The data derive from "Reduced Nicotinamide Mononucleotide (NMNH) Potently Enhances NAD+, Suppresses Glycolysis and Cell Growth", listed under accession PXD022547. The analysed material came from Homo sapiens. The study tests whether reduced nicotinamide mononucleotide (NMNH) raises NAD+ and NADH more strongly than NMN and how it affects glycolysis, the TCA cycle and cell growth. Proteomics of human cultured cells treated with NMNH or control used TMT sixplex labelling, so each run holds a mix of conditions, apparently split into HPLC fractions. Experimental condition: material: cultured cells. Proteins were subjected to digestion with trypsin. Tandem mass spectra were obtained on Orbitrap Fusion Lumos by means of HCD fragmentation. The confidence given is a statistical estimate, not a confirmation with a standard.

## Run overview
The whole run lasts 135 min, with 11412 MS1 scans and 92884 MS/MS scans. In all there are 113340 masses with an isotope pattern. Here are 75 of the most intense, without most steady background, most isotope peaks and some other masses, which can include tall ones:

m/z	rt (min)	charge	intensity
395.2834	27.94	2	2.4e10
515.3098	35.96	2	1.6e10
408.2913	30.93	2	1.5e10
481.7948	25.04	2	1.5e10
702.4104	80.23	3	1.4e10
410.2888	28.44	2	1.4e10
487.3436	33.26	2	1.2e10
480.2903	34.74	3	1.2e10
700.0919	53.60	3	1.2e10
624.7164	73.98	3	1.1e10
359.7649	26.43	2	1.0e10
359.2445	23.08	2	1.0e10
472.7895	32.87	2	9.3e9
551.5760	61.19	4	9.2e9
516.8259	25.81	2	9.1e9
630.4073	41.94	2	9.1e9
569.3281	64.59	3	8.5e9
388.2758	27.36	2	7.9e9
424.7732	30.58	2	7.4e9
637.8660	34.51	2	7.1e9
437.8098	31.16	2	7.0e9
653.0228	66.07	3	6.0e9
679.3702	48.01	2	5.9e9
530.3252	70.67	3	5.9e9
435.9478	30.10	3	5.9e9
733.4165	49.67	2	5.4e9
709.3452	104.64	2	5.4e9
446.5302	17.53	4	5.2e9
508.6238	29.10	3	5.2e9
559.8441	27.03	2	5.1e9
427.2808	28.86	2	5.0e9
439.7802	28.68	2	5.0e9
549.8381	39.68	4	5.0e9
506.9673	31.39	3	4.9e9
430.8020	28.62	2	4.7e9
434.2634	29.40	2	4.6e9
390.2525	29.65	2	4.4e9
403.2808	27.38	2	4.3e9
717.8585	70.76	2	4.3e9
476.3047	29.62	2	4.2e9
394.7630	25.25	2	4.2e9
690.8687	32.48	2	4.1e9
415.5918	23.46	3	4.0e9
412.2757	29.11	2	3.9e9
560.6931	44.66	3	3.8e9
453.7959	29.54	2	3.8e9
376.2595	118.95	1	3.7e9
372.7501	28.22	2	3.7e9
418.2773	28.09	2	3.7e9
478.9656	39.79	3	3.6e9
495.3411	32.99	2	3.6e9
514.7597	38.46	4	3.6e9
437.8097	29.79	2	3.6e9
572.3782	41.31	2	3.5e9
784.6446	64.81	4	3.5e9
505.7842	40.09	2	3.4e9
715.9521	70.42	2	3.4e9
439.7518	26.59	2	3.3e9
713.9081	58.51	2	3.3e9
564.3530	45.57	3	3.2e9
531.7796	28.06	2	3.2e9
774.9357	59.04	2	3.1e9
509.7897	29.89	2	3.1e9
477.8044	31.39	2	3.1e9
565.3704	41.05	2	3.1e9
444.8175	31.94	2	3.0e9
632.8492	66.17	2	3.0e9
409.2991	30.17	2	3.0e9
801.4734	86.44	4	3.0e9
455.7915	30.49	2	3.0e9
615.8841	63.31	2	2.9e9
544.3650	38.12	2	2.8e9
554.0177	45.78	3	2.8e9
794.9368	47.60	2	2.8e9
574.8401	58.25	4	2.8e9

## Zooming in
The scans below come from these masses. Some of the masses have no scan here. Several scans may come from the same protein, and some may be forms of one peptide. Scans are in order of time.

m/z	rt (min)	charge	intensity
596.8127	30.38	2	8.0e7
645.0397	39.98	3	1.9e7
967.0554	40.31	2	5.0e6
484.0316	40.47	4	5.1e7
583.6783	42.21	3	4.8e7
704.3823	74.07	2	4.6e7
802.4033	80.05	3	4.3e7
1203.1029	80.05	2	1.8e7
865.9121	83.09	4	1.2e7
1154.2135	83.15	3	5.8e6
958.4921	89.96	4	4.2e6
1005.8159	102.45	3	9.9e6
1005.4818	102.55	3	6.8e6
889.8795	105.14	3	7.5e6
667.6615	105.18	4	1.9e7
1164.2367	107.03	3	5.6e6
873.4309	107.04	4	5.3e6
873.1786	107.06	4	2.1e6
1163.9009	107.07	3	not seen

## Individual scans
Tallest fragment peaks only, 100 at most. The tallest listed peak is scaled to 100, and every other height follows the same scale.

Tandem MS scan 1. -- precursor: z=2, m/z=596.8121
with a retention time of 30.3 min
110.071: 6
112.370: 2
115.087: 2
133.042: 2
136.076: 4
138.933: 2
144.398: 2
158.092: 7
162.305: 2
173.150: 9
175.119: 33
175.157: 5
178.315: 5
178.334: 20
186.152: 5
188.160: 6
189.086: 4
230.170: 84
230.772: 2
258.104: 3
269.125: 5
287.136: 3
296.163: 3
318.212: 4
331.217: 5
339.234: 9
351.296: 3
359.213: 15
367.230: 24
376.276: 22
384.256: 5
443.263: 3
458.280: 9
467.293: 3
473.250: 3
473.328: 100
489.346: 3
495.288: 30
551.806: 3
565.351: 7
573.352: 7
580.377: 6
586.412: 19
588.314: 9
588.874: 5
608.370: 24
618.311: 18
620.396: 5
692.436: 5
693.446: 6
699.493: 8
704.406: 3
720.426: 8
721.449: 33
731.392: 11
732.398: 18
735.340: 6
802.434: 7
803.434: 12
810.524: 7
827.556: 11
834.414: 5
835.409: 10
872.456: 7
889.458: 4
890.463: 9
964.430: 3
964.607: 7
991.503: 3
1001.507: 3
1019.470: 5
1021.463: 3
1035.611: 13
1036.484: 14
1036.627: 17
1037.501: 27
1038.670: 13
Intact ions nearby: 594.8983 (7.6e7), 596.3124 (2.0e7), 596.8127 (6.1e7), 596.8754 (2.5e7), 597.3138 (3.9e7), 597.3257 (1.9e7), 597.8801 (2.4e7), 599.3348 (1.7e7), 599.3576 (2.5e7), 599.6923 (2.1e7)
Annotated peaks:
133.042	Imm-C(cam)
158.092	y(1)-NH3
175.119	y(1)
230.170	tag ion
287.136	y(2)-NH3
331.217	a(1)
359.213	b(1)
458.280	b(2)
618.311	b(3)
731.392	b(4)
735.340	y(6)
802.434	b(5)
834.414	y(7)
889.458	b(6)
Plausible peptides:
- [+229.1629]-EVC[+57.0215]LASER (90%)
Protein: DNA mismatch repair protein Msh6 (MSH6, P52701)

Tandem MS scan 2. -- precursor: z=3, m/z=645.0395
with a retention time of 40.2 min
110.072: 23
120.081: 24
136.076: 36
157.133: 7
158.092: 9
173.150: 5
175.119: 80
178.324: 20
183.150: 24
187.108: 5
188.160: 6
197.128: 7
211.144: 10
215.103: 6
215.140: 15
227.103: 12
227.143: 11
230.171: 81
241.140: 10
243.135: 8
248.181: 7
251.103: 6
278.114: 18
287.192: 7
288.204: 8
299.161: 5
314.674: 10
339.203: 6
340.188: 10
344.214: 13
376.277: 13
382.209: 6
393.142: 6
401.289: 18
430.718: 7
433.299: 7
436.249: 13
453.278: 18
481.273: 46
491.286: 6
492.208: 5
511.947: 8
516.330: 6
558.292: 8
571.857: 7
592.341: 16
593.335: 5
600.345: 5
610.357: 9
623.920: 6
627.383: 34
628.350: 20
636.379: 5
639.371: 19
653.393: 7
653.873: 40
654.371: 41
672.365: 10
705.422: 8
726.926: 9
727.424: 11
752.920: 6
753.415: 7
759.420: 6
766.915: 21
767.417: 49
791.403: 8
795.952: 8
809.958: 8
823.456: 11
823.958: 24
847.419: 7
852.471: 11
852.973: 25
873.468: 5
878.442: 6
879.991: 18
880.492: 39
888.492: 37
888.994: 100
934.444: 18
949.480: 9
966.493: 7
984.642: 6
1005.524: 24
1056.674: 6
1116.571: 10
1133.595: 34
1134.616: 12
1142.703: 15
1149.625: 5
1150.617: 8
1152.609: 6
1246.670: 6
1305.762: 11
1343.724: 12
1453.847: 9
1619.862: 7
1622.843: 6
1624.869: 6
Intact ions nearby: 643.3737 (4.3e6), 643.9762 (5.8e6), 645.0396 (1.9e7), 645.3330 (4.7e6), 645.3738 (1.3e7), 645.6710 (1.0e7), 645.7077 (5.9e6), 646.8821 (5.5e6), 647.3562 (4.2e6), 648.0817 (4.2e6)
Annotated peaks:
110.072	Imm-H
120.081	Imm-F
136.076	Imm-Y
158.092	y(1)-NH3
175.119	y(1)
230.171	tag ion
241.140	b(3)^2
287.192	b(1)
288.204	y(2)
314.674	b(4)^2
340.188	internal PEI
344.214	b(2)
401.289	y(3)
430.718	b(6)-H2O^2
453.278	a(3)
481.273	b(3)
571.857	y(8)^2
600.345	a(4)
610.357	y(5)-NH3
627.383	y(5)
628.350	b(4)
639.371	p-NH3^3
653.393	y(9)^2
653.873	b(8)^2
654.371	b(8)^2 iso1
726.926	y(10)^2
727.424	y(10)^2 iso1
766.915	b(10)^2
791.403	b(5)
823.456	b(11)^2
823.958	y(12)^2
878.442	b(6)
879.991	b(12)^2
949.480	b(7)
984.642	y(6)
1142.703	y(8)
1305.762	y(9)
Plausible peptides:
- [+229.1629]-GGHFYSAK[+229.1629]PEILR (99%)
Protein: DNA mismatch repair protein Msh6 (MSH6, P52701)

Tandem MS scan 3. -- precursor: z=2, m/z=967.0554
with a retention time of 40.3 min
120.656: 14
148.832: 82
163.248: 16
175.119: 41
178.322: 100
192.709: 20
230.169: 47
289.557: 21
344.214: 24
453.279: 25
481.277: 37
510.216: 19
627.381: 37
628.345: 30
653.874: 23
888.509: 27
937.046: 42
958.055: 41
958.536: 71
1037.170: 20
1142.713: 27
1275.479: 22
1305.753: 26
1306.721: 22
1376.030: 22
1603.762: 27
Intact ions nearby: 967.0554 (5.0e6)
Same neutral mass as scan 2, at another charge and at about the same time. Shared peaks include that scan's b(2), b(3), b(4), b(8)^2, y(1), y(5), y(8) and y(9).
Annotated peaks:
175.119	y(1)
230.169	tag ion
344.214	b(2)
453.279	a(3)
481.277	b(3)
627.381	y(5)
628.345	b(4)
653.874	b(8)^2
958.055	p-H2O^2
958.536	p-NH3^2
1142.713	y(8)
1305.753	y(9)
1306.721	b(8)
Plausible peptides:
- [+229.1629]-GGHFYSAK[+229.1629]PEILR (99%)
Protein: DNA mismatch repair protein Msh6 (MSH6, P52701)

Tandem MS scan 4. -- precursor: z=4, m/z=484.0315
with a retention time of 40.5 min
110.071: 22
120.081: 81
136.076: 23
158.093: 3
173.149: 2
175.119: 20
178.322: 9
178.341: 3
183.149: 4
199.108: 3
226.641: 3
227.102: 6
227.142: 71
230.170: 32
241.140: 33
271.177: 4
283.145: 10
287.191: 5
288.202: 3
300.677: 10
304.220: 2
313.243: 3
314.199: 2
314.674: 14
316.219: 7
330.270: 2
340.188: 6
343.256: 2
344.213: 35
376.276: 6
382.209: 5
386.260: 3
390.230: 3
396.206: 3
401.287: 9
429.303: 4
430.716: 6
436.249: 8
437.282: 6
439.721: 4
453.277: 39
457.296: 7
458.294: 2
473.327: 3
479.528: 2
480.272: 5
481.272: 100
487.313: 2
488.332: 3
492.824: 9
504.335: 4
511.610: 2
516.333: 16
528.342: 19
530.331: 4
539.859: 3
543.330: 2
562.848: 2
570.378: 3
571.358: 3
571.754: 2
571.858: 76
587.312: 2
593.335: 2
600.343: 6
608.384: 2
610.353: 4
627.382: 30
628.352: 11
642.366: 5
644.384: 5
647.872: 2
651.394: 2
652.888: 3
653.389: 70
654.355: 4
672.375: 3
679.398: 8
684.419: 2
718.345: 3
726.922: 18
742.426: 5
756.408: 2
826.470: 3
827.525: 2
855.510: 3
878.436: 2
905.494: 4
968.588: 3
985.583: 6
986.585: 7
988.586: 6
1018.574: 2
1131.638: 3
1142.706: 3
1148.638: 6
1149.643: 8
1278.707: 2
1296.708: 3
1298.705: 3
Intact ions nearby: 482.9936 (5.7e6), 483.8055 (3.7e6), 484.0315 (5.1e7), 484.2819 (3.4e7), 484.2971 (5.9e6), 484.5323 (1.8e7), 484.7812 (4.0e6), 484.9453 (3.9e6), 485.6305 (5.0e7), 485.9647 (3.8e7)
Same neutral mass as scan 2, in a different charge state and at about the same time. Recurring here: scan 2's y(1), y(2), y(3), y(5), y(8), y(8)^2, y(9)^2 and y(10)^2.
Annotated peaks:
110.071	Imm-H
120.081	Imm-F
136.076	Imm-Y
158.093	y(1)-NH3
175.119	y(1)
199.108	internal PE-CO
227.102	internal PE
230.170	tag ion
241.140	b(3)^2
271.177	y(2)-NH3
287.191	b(1)
288.202	y(2)
314.674	b(4)^2
316.219	a(2)
340.188	internal PEI
344.213	b(2)
396.206	b(5)^2
401.287	y(3)
429.303	internal AK[+229.1629]
430.716	b(6)-H2O^2
436.249	b(8)^3
439.721	b(6)^2
453.277	a(3)
479.528	p-H2O^4
481.272	b(3)
492.824	y(6)^2
511.610	b(10)^3
516.333	internal SAK[+229.1629]
528.342	y(7)^2
530.331	y(4)
562.848	y(8)-H2O^2
571.858	y(8)^2
610.353	y(5)-NH3
627.382	y(5)
644.384	y(9)-H2O^2
653.389	y(9)^2
679.398	internal YSAK[+229.1629]
726.922	y(10)^2
878.436	b(6)
1142.706	y(8)
Plausible peptides:
- [+229.1629]-GGHFYSAK[+229.1629]PEILR (99%)
Protein: DNA mismatch repair protein Msh6 (MSH6, P52701)

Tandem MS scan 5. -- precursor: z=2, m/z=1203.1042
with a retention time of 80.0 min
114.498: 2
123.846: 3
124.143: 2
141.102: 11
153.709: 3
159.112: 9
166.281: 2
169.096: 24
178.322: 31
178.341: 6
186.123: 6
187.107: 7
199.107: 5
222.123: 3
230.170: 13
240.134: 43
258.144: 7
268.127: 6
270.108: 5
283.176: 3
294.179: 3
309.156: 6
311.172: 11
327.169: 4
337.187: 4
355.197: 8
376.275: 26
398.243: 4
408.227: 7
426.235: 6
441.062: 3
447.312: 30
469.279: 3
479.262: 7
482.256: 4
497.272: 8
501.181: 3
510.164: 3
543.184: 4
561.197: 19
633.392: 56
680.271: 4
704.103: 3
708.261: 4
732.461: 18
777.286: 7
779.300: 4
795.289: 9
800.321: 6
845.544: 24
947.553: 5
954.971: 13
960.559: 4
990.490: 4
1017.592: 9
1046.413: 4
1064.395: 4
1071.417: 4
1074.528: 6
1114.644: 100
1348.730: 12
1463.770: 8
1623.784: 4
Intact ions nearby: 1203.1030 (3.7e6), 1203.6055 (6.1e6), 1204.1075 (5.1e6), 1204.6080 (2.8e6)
Annotated peaks:
159.112	a(2)
169.096	b(2)-H2O
187.107	b(2)
199.107	internal PT
230.170	tag ion
240.134	b(3)-H2O
258.144	b(3)
270.108	internal PGD
311.172	internal APAA
337.187	b(4)-H2O
355.197	b(4)
376.275	y(1)
408.227	b(5)-H2O
426.235	b(5)
447.312	y(2)
469.279	a(6)
479.262	b(6)-H2O
482.256	internal PGDLV
497.272	b(6)
510.164	internal SC[+57.0215]DF
561.197	internal PTSC[+57.0215]D
633.392	y(3)
708.261	internal PTSC[+57.0215]DF
732.461	y(4)
845.544	y(5)
954.971	y(15)^2
990.490	y(16)^2
1017.592	y(7)
1074.528	y(18)^2
1114.644	y(8)
1348.730	y(10)
1463.770	y(11)
1623.784	y(12)
Plausible peptides:
- SVAPAAPTSC[+57.0215]DFSPGDLVWAK[+229.1629] (99%)
Protein: DNA mismatch repair protein Msh6 (MSH6, P52701)

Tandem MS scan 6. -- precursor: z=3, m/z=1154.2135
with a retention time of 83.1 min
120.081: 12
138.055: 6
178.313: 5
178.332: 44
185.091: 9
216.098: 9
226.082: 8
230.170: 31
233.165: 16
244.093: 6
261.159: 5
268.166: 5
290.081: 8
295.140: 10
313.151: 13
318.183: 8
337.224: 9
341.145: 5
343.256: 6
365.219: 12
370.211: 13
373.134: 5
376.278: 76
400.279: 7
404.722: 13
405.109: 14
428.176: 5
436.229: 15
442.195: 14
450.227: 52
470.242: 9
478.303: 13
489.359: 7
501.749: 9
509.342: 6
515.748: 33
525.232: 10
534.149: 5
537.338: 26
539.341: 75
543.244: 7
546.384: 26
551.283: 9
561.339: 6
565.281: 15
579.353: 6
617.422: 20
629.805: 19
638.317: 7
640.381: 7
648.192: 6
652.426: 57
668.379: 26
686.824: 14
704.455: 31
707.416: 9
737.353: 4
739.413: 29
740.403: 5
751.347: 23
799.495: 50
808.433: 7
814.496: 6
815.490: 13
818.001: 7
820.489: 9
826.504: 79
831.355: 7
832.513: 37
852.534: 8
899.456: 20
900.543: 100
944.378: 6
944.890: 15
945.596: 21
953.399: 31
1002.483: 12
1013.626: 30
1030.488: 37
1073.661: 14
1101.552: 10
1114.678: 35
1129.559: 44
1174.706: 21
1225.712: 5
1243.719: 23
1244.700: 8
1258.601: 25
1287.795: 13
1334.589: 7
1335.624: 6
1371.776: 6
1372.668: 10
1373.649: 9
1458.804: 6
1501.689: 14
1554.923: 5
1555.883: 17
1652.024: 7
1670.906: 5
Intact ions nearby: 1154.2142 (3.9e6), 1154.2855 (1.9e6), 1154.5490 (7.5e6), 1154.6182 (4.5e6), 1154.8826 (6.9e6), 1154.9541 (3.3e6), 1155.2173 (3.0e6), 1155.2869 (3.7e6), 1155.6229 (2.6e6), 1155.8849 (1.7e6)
Annotated peaks:
120.081	Imm-F
185.091	internal PS
216.098	internal SQ
226.082	internal EN-H2O
230.170	tag ion
233.165	internal FL-CO
244.093	internal EN
261.159	internal FL
290.081	internal EC[+57.0215]
295.140	internal PSQ-H2O
313.151	internal PSQ
343.256	b(1)
370.211	b(5)^2
373.134	internal ENE
376.278	y(1)
400.279	b(2)
405.109	internal C[+57.0215]ED
442.195	internal PSQE
450.227	b(6)^2
509.342	a(3)
515.748	b(7)^2
534.149	internal EC[+57.0215]ED
537.338	b(3)
539.341	y(2)
543.244	internal PSQET
565.281	b(8)^2
629.805	b(9)^2
640.381	a(4)
652.426	y(3)
668.379	b(4)
686.824	b(10)^2
739.413	b(5)
751.347	b(11)^2
799.495	y(4)
831.355	b(12)^2
899.456	b(6)
900.543	y(5)
944.890	b(14)-NH3^2
953.399	b(14)^2
1013.626	y(6)
1030.488	b(7)
1114.678	y(7)
1129.559	b(8)
1225.712	y(8)-H2O
1243.719	y(8)
1258.601	b(9)
1371.776	y(9)
1458.804	y(10)
1501.689	b(11)
1670.906	y(12)
Plausible peptides:
- [+229.1629]-LGHMAC[+57.0215]MVENEC[+57.0215]EDPSQETITFLYK[+229.1629] (99%)
Protein: DNA mismatch repair protein Msh6 (MSH6, P52701)

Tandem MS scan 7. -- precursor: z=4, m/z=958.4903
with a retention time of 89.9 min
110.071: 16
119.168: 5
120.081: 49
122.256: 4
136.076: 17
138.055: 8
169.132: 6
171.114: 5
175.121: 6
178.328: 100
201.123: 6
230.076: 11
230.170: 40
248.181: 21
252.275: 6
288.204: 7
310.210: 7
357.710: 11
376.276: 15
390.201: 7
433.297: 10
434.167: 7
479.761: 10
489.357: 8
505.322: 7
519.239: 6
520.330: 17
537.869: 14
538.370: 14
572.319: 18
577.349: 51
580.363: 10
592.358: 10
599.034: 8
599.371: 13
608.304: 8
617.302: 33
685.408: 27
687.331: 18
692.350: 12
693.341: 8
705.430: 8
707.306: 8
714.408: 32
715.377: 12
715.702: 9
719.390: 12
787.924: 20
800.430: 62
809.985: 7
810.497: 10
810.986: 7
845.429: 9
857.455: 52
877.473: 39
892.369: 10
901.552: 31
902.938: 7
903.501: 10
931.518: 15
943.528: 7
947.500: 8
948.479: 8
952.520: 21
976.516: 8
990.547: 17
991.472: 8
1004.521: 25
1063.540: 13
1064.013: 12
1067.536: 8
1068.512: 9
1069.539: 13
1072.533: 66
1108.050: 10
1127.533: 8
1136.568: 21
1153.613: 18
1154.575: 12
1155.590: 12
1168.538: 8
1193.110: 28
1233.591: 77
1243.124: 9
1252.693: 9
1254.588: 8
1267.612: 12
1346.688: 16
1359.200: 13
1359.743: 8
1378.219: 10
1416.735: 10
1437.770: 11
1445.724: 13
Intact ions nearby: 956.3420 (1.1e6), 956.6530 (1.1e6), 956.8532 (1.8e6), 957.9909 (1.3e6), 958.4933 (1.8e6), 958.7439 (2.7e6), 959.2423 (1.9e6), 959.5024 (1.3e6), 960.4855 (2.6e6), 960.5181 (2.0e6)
Annotated peaks:
110.071	Imm-H
120.081	Imm-F
136.076	Imm-Y
171.114	internal IG
230.076	internal ND
230.170	tag ion
357.710	y(5)^2
376.276	y(1)
433.297	y(2)
434.167	internal DGFN
520.330	y(3)
572.319	b(3)
577.349	y(4)
685.408	b(4)
714.408	y(5)
719.390	y(12)^2
787.924	y(13)^2
800.430	b(5)
845.429	y(14)^2
857.455	b(6)
877.473	y(6)
902.938	y(15)^2
990.547	y(7)
1004.521	b(7)
1063.540	y(18)-H2O^2
1064.013	y(18)-NH3^2
1072.533	y(18)^2
1108.050	y(19)^2
1136.568	y(20)^2
1153.613	y(8)
1193.110	y(21)^2
1233.591	b(9)
1252.693	y(9)
1346.688	b(10)
1437.770	y(12)
1445.724	b(11)
Plausible peptides:
- [+229.1629]-DLNLDGFNDIVIGAPLEDDHGGAVYIYHGSGK[+229.1629] isolated at M+1 (99%)
Protein: Integrin alpha-1 (ITGA1, P56199)

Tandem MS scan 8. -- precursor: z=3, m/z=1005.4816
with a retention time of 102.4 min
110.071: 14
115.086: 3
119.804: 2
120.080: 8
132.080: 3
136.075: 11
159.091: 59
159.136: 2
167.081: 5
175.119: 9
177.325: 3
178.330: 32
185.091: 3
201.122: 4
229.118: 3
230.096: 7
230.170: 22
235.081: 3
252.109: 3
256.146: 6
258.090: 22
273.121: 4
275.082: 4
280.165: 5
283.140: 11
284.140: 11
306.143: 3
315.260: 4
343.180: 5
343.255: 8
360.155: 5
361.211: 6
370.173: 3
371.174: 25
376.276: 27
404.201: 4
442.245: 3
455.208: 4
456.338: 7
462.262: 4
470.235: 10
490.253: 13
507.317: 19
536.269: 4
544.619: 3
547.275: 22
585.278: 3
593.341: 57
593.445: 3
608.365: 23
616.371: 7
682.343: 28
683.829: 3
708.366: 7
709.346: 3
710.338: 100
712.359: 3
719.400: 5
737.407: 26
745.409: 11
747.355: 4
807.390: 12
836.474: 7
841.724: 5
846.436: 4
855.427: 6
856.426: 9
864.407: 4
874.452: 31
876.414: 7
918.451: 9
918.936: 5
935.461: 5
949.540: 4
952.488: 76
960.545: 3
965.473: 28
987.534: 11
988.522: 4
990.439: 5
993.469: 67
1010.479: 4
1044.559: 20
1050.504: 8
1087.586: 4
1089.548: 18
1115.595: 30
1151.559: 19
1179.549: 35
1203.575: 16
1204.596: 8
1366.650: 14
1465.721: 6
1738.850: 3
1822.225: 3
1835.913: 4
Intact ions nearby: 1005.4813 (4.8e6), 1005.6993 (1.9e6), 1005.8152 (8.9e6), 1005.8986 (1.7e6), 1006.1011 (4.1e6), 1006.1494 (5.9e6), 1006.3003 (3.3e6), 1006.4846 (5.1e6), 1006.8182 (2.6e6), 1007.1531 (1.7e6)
Annotated peaks:
110.071	Imm-H
120.080	Imm-F
136.075	Imm-Y
159.091	Imm-W
175.119	y(1)
230.096	internal PC[+57.0215]-CO
230.170	tag ion
252.109	internal NH
256.146	internal PW-CO
258.090	internal PC[+57.0215]
284.140	internal PW
306.143	internal GTF
360.155	internal PFD
361.211	b(1)
371.174	internal PC[+57.0215]L
462.262	a(2)
490.253	b(2)
536.269	y(9)-H2O^2
547.275	b(3)
593.341	y(5)
682.343	a(4)
683.829	y(11)^2
708.366	y(6)
710.338	b(4)
807.390	b(5)
855.427	y(7)
918.451	y(15)^2
935.461	y(8)-NH3
952.488	y(8)
965.473	a(6)
993.469	b(6)
1089.548	y(9)
1151.559	a(7)
1179.549	b(7)
1366.650	y(11)
1465.721	y(12)
1738.850	y(14)
Plausible peptides:
- [+229.1629]-MEGYPWWPC[+57.0215]LVYNHPFDGTFIR (99%)
Protein: DNA mismatch repair protein Msh6 (MSH6, P52701)

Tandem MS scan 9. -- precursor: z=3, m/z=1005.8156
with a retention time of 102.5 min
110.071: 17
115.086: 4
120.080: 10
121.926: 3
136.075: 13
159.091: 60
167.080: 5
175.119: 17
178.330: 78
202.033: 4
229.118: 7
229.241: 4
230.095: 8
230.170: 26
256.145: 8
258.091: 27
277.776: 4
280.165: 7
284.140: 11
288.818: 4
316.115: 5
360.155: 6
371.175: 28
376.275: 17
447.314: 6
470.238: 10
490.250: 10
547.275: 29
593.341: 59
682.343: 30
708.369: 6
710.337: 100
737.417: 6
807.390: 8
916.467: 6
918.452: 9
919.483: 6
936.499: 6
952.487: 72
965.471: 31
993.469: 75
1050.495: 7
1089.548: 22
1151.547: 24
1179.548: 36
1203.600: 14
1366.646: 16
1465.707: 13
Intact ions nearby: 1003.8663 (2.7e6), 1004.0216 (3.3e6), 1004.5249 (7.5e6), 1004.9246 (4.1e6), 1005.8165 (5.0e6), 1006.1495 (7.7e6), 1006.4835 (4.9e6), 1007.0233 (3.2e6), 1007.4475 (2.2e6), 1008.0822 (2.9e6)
Annotated peaks:
110.071	Imm-H
120.080	Imm-F
136.075	Imm-Y
159.091	Imm-W
175.119	y(1)
230.095	internal PC[+57.0215]-CO
230.170	tag ion
256.145	internal PW-CO
258.091	internal PC[+57.0215]
284.140	internal PW
360.155	internal PFD
371.175	internal PC[+57.0215]L
490.250	b(2)
547.275	b(3)
593.341	y(5)
682.343	a(4)
708.369	y(6)
710.337	b(4)
807.390	b(5)
918.452	y(15)^2
952.487	y(8)
965.471	a(6)
993.469	b(6)
1089.548	y(9)
1151.547	a(7)
1179.548	b(7)
1203.600	y(10)
1366.646	y(11)
1465.707	y(12)
Plausible peptides:
- [+229.1629]-MEGYPWWPC[+57.0215]LVYNHPFDGTFIR isolated at M+1 (99%)
Protein: DNA mismatch repair protein Msh6 (MSH6, P52701)

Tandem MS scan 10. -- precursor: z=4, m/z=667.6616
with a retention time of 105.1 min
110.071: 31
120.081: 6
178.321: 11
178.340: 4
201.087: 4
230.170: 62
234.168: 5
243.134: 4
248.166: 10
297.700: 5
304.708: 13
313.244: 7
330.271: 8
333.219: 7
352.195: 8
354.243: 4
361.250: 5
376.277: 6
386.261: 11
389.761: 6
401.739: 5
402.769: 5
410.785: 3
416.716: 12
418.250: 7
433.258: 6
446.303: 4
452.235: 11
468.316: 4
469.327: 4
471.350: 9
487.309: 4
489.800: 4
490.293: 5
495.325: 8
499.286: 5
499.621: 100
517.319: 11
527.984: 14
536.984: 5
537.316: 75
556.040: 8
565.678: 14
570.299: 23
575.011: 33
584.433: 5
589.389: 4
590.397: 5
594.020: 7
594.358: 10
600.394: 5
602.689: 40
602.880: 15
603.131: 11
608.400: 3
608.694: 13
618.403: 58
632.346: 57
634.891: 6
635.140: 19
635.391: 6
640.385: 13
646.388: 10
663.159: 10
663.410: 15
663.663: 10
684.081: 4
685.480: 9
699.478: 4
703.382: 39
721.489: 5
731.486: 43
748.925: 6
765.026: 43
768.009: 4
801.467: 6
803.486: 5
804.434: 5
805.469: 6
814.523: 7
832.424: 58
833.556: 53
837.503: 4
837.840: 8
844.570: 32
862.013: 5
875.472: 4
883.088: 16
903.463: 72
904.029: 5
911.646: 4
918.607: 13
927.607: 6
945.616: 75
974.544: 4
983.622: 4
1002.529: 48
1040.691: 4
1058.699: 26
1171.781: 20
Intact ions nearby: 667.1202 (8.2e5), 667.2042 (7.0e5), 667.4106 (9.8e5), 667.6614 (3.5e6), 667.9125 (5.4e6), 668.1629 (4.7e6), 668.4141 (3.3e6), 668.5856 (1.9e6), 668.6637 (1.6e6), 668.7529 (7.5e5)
Annotated peaks:
110.071	Imm-H
201.087	internal AE
230.170	tag ion
243.134	y(2)-H2O
418.250	b(2)
471.350	internal K[+229.1629]L
487.309	internal K[+229.1629]E
495.325	internal HK[+229.1629]
499.621	b(10)^3
517.319	b(3)
537.316	b(11)^3
556.040	y(10)^3
570.299	b(9)^2
575.011	b(12)^3
584.433	internal K[+229.1629]LL
600.394	y(3)-H2O
608.694	b(13)^3
618.403	y(3)
632.346	b(4)
646.388	b(14)^3
663.159	p-H2O^4
663.410	p-NH3^4
663.663	p-NH3^4 iso1
684.081	b(15)^3
685.480	internal K[+229.1629]LLT
703.382	b(5)
721.489	internal HK[+229.1629]LL
731.486	y(4)
748.925	b(10)^2
765.026	y(9)^2
804.434	a(6)
805.469	b(11)^2
832.424	b(6)
833.556	y(10)^2
844.570	y(5)
862.013	b(12)^2
875.472	a(7)
883.088	y(11)^2
903.463	b(7)
904.029	b(13)-NH3^2
918.607	y(12)^2
927.607	y(6)-H2O
945.616	y(6)
1002.529	b(8)
1040.691	y(7)-H2O
1058.699	y(7)
1171.781	y(8)
Plausible peptides:
- [+229.1629]-STVDAEAVHK[+229.1629]LLTLIK[+229.1629]EL (99%)
Protein: DNA mismatch repair protein Msh6 (MSH6, P52701)

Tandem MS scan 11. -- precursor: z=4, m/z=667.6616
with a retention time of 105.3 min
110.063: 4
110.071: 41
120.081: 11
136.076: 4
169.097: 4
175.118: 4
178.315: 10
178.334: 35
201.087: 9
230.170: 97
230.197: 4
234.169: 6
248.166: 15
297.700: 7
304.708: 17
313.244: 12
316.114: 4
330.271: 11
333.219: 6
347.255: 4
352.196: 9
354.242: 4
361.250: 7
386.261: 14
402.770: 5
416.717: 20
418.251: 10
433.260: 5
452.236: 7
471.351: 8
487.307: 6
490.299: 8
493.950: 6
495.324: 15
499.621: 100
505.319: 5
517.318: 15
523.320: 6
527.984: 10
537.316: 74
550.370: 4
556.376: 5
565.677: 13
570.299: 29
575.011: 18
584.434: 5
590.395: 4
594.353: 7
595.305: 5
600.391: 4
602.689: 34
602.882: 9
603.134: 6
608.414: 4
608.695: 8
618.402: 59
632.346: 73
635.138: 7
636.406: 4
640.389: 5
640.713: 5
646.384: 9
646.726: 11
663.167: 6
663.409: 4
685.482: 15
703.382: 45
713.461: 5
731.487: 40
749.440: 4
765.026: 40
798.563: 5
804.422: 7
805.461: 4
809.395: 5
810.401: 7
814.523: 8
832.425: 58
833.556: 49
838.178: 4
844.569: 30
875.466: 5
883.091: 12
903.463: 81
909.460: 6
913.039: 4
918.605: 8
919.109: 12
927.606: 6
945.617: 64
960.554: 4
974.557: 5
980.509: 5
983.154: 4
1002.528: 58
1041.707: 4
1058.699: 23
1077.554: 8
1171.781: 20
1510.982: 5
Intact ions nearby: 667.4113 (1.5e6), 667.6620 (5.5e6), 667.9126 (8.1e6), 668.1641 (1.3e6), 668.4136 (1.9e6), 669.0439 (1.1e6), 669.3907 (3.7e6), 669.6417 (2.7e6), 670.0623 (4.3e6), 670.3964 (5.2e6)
The same precursor as scan 10 and at about the same time. The peaks in common include that scan's y(5), y(6), y(7), y(8), y(9)^2, y(10)^2, y(11)^2 and y(12)^2.
Annotated peaks:
110.071	Imm-H
201.087	internal AE
230.170	tag ion
316.114	internal DAE
418.251	b(2)
471.351	internal K[+229.1629]L
487.307	internal K[+229.1629]E
495.324	internal HK[+229.1629]
499.621	b(10)^3
517.318	b(3)
537.316	b(11)^3
570.299	b(9)^2
575.011	b(12)^3
584.434	internal K[+229.1629]LL
600.391	y(3)-H2O
608.695	b(13)^3
618.402	y(3)
632.346	b(4)
646.384	b(14)^3
663.409	p-NH3^4
685.482	internal K[+229.1629]LLT
703.382	b(5)
731.487	y(4)
765.026	y(9)^2
832.425	b(6)
833.556	y(10)^2
844.569	y(5)
875.466	a(7)
883.091	y(11)^2
903.463	b(7)
918.605	y(12)^2
919.109	y(12)^2 iso1
927.606	y(6)-H2O
945.617	y(6)
1002.528	b(8)
1058.699	y(7)
1171.781	y(8)
Plausible peptides:
- [+229.1629]-STVDAEAVHK[+229.1629]LLTLIK[+229.1629]EL (99%)
Protein: DNA mismatch repair protein Msh6 (MSH6, P52701)

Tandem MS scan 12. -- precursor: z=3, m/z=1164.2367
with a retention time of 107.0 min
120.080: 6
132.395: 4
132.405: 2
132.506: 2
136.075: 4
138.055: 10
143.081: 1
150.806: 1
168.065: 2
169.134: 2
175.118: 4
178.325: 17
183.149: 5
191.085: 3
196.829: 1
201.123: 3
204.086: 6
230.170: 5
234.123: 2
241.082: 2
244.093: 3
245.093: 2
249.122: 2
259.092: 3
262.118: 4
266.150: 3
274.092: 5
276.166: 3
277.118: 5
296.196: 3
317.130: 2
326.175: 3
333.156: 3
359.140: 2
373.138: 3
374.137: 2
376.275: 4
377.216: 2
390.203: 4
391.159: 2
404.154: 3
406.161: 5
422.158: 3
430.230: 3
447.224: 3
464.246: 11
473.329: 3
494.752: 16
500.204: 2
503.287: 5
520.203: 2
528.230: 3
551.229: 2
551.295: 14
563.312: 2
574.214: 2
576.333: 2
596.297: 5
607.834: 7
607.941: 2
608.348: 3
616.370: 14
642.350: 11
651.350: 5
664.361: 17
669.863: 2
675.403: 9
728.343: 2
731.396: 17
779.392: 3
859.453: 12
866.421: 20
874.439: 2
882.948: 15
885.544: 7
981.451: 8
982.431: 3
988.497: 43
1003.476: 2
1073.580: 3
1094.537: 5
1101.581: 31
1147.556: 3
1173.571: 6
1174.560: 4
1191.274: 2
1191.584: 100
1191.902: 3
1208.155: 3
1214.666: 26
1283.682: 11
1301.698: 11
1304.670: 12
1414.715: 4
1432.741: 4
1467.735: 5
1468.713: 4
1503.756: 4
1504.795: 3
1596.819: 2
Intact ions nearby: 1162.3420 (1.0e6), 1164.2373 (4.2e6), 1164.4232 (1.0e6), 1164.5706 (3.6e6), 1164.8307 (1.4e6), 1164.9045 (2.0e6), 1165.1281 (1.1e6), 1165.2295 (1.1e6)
Annotated peaks:
120.080	Imm-F
136.075	Imm-Y
175.118	y(1)
201.123	internal LS
230.170	tag ion
234.123	internal NF-CO
241.082	internal EE-H2O
244.093	internal DQ
249.122	internal FE-CO
259.092	internal EE
262.118	internal NF
276.166	y(2)
277.118	internal FE
317.130	internal MAN
333.156	internal ANF
373.138	internal DQE
377.216	y(3)
390.203	b(1)
391.159	internal NFE
406.161	internal FEE
422.158	internal EEY
447.224	y(4)-NH3
464.246	y(4)
503.287	b(2)
520.203	internal NFEE
528.230	internal PLDSD
563.312	y(5)
596.297	y(11)^2
616.370	b(3)
664.361	y(6)
731.396	b(4)
779.392	y(7)
859.453	b(5)
866.421	y(8)
981.451	y(9)
988.497	b(6)
1073.580	a(7)
1094.537	y(10)
1101.581	b(7)
1173.571	y(11)-H2O
1174.560	y(11)-NH3
1191.584	y(11)
1214.666	b(8)
1283.682	b(9)-H2O
1301.698	b(9)
1304.670	y(12)
1414.715	b(10)-H2O
1432.741	b(10)
1467.735	y(13)
Plausible peptides:
- [+229.1629]-C[+57.0215]LIDQELLSMANFEEYIPLDSDTVSTTR isolated at M+1 (99%)
Protein: DNA mismatch repair protein Msh6 (MSH6, P52701)

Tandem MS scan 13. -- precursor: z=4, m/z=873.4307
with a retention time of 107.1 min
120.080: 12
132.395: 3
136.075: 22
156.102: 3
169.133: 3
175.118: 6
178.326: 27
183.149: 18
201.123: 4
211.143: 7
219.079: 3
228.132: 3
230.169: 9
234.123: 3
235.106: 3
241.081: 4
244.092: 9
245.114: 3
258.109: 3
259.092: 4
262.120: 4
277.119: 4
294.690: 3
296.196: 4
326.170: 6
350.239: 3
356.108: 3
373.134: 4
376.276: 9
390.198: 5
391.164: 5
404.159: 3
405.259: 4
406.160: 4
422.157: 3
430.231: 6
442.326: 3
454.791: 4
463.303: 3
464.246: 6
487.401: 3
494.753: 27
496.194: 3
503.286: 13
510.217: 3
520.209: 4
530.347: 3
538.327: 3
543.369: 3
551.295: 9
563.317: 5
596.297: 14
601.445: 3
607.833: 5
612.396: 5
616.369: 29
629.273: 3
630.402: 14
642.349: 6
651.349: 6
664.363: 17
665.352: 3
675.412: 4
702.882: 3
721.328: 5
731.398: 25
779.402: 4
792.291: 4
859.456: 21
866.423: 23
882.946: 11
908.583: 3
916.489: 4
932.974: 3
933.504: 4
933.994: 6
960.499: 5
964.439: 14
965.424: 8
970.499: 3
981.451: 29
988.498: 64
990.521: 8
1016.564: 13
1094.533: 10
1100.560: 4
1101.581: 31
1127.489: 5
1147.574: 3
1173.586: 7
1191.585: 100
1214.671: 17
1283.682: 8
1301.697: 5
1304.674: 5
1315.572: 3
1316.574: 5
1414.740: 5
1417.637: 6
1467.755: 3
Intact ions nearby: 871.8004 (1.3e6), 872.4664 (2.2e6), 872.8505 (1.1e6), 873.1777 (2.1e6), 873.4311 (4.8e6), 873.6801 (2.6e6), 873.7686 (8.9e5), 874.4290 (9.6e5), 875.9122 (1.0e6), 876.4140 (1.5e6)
Annotated peaks:
120.080	Imm-F
136.075	Imm-Y
175.118	y(1)
183.149	internal IP-CO
201.123	internal LS
211.143	internal IP
219.079	internal SM
230.169	tag ion
234.123	internal NF-CO
241.081	internal EE-H2O
244.092	internal DQ
258.109	internal QE
259.092	internal EE
262.120	internal NF
277.119	internal FE
326.170	internal PLD
373.134	internal DQE
390.198	b(1)
391.164	internal NFE
404.159	internal SMAN
406.160	internal FEE
422.157	internal EEY
464.246	y(4)
503.286	b(2)
563.317	y(5)
596.297	y(11)^2
616.369	b(3)
664.363	y(6)
731.398	b(4)
859.456	b(5)
866.423	y(8)
960.499	a(6)
981.451	y(9)
988.498	b(6)
1094.533	y(10)
1101.581	b(7)
1173.586	y(11)-H2O
1191.585	y(11)
1214.671	b(8)
1283.682	b(9)-H2O
1301.697	b(9)
1304.674	y(12)
1414.740	b(10)-H2O
Plausible peptides:
- [+229.1629]-C[+57.0215]LIDQELLSMANFEEYIPLDSDTVSTTR isolated at M+1 (99%)
Protein: DNA mismatch repair protein Msh6 (MSH6, P52701)

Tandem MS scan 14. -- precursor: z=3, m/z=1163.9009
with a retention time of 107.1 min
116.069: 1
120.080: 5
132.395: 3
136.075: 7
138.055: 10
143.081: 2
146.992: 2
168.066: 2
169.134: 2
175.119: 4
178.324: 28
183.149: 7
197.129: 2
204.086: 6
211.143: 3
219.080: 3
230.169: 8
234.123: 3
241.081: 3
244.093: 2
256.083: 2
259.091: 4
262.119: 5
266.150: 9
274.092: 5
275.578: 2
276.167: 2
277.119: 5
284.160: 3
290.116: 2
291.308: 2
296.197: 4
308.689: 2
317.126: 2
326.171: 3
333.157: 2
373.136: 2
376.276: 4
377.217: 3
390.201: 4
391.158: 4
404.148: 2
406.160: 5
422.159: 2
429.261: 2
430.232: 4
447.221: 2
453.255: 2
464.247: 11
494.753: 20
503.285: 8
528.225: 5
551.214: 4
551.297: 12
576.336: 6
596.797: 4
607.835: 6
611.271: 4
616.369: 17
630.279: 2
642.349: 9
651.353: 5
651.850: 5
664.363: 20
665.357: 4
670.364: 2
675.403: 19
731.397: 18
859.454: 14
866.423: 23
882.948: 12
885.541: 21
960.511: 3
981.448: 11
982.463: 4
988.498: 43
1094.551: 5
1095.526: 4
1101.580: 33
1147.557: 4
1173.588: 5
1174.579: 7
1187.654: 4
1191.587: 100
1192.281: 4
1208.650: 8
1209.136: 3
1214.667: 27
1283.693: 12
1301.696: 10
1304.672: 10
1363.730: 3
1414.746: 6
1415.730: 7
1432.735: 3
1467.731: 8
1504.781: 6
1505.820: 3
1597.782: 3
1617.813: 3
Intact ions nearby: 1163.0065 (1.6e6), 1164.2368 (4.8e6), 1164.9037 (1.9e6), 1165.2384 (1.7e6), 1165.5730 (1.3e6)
Annotated peaks:
120.080	Imm-F
136.075	Imm-Y
175.119	y(1)
183.149	internal IP-CO
211.143	internal IP
219.080	internal SM
230.169	tag ion
234.123	internal NF-CO
241.081	internal EE-H2O
244.093	internal DQ
259.091	internal EE
262.119	internal NF
276.167	y(2)
277.119	internal FE
290.116	internal SMA
317.126	internal MAN
326.171	internal PLD
333.157	internal ANF
373.136	internal DQE
377.217	y(3)
390.201	b(1)
404.148	internal EEY-H2O
406.160	internal FEE
422.159	internal EEY
447.221	y(4)-NH3
464.247	y(4)
503.285	b(2)
616.369	b(3)
664.363	y(6)
731.397	b(4)
859.454	b(5)
866.423	y(8)
981.448	y(9)
988.498	b(6)
1101.580	b(7)
1191.587	y(11)
1214.667	b(8)
1283.693	b(9)-H2O
1301.696	b(9)
1304.672	y(12)
1432.735	b(10)
1467.731	y(13)
1617.813	b(12)
Plausible peptides:
- [+229.1629]-C[+57.0215]LIDQELLSMANFEEYIPLDSDTVSTTR (99%)
Protein: DNA mismatch repair protein Msh6 (MSH6, P52701)

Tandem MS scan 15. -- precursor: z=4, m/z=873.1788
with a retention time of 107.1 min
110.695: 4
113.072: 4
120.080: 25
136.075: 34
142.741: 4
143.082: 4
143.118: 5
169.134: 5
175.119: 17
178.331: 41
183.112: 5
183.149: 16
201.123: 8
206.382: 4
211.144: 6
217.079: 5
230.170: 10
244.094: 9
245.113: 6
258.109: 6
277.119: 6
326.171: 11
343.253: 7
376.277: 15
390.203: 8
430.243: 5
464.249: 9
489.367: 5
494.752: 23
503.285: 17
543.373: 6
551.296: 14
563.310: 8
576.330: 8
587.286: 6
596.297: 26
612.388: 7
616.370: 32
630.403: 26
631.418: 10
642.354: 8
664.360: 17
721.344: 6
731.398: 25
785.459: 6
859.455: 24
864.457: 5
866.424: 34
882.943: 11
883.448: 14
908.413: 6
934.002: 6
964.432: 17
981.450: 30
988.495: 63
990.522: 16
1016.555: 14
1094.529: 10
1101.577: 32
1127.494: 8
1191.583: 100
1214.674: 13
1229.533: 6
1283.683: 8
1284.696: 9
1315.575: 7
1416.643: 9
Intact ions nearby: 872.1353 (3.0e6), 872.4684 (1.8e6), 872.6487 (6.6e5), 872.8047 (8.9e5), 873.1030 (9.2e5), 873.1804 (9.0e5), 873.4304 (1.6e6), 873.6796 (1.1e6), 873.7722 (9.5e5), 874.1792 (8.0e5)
The same neutral mass as scan 14, in a different charge state and at about the same time. The peaks in common include scan 14's b(7), b(8), y(1), y(4), y(6), y(8), y(9) and y(11).
Annotated peaks:
120.080	Imm-F
136.075	Imm-Y
175.119	y(1)
183.112	internal LS-H2O
183.149	internal IP-CO
201.123	internal LS
211.144	internal IP
230.170	tag ion
244.094	internal DQ
258.109	internal QE
277.119	internal FE
326.171	internal PLD
390.203	b(1)
464.249	y(4)
503.285	b(2)
563.310	y(5)
587.286	y(11)-H2O^2
596.297	y(11)^2
616.370	b(3)
664.360	y(6)
731.398	b(4)
859.455	b(5)
866.424	y(8)
964.432	y(9)-NH3
981.450	y(9)
988.495	b(6)
1094.529	y(10)
1101.577	b(7)
1191.583	y(11)
1214.674	b(8)
1283.683	b(9)-H2O
1284.696	b(9)-H2O iso1
Plausible peptides:
- [+229.1629]-C[+57.0215]LIDQELLSMANFEEYIPLDSDTVSTTR (99%)
Protein: DNA mismatch repair protein Msh6 (MSH6, P52701)

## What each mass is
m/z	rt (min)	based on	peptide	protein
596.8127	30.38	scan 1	[+229.1629]-EVC[+57.0215]LASER	MSH6
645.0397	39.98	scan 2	[+229.1629]-GGHFYSAK[+229.1629]PEILR	MSH6
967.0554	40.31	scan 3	[+229.1629]-GGHFYSAK[+229.1629]PEILR	MSH6
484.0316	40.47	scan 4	[+229.1629]-GGHFYSAK[+229.1629]PEILR	MSH6
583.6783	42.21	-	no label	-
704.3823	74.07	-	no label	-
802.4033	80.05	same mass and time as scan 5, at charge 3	SVAPAAPTSC[+57.0215]DFSPGDLVWAK[+229.1629]	MSH6
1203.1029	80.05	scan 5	SVAPAAPTSC[+57.0215]DFSPGDLVWAK[+229.1629]	MSH6
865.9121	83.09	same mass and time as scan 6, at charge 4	[+229.1629]-LGHMAC[+57.0215]MVENEC[+57.0215]EDPSQETITFLYK[+229.1629]	MSH6
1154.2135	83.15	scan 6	[+229.1629]-LGHMAC[+57.0215]MVENEC[+57.0215]EDPSQETITFLYK[+229.1629]	MSH6
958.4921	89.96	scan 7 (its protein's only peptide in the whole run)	[+229.1629]-DLNLDGFNDIVIGAPLEDDHGGAVYIYHGSGK[+229.1629] isolated at M+1	ITGA1 (rests on one peptide)
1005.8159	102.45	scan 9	[+229.1629]-MEGYPWWPC[+57.0215]LVYNHPFDGTFIR isolated at M+1	MSH6
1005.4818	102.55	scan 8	[+229.1629]-MEGYPWWPC[+57.0215]LVYNHPFDGTFIR	MSH6
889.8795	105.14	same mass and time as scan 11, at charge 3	[+229.1629]-STVDAEAVHK[+229.1629]LLTLIK[+229.1629]EL	MSH6
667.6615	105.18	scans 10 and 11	[+229.1629]-STVDAEAVHK[+229.1629]LLTLIK[+229.1629]EL	MSH6
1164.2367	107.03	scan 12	[+229.1629]-C[+57.0215]LIDQELLSMANFEEYIPLDSDTVSTTR isolated at M+1	MSH6
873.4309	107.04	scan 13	[+229.1629]-C[+57.0215]LIDQELLSMANFEEYIPLDSDTVSTTR isolated at M+1	MSH6
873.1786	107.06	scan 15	[+229.1629]-C[+57.0215]LIDQELLSMANFEEYIPLDSDTVSTTR	MSH6
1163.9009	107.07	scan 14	[+229.1629]-C[+57.0215]LIDQELLSMANFEEYIPLDSDTVSTTR	MSH6

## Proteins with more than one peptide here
- Scans 1, 2, 3, 4, 5, 6, 8, 9, 10, 11, 12, 13, 14 and 15: 7 peptides of DNA mismatch repair protein Msh6 (MSH6, P52701). These scans cover residues 79-121, 162-174, 694-721, 1264-1288 and 1335-1360 of its 1360 residues.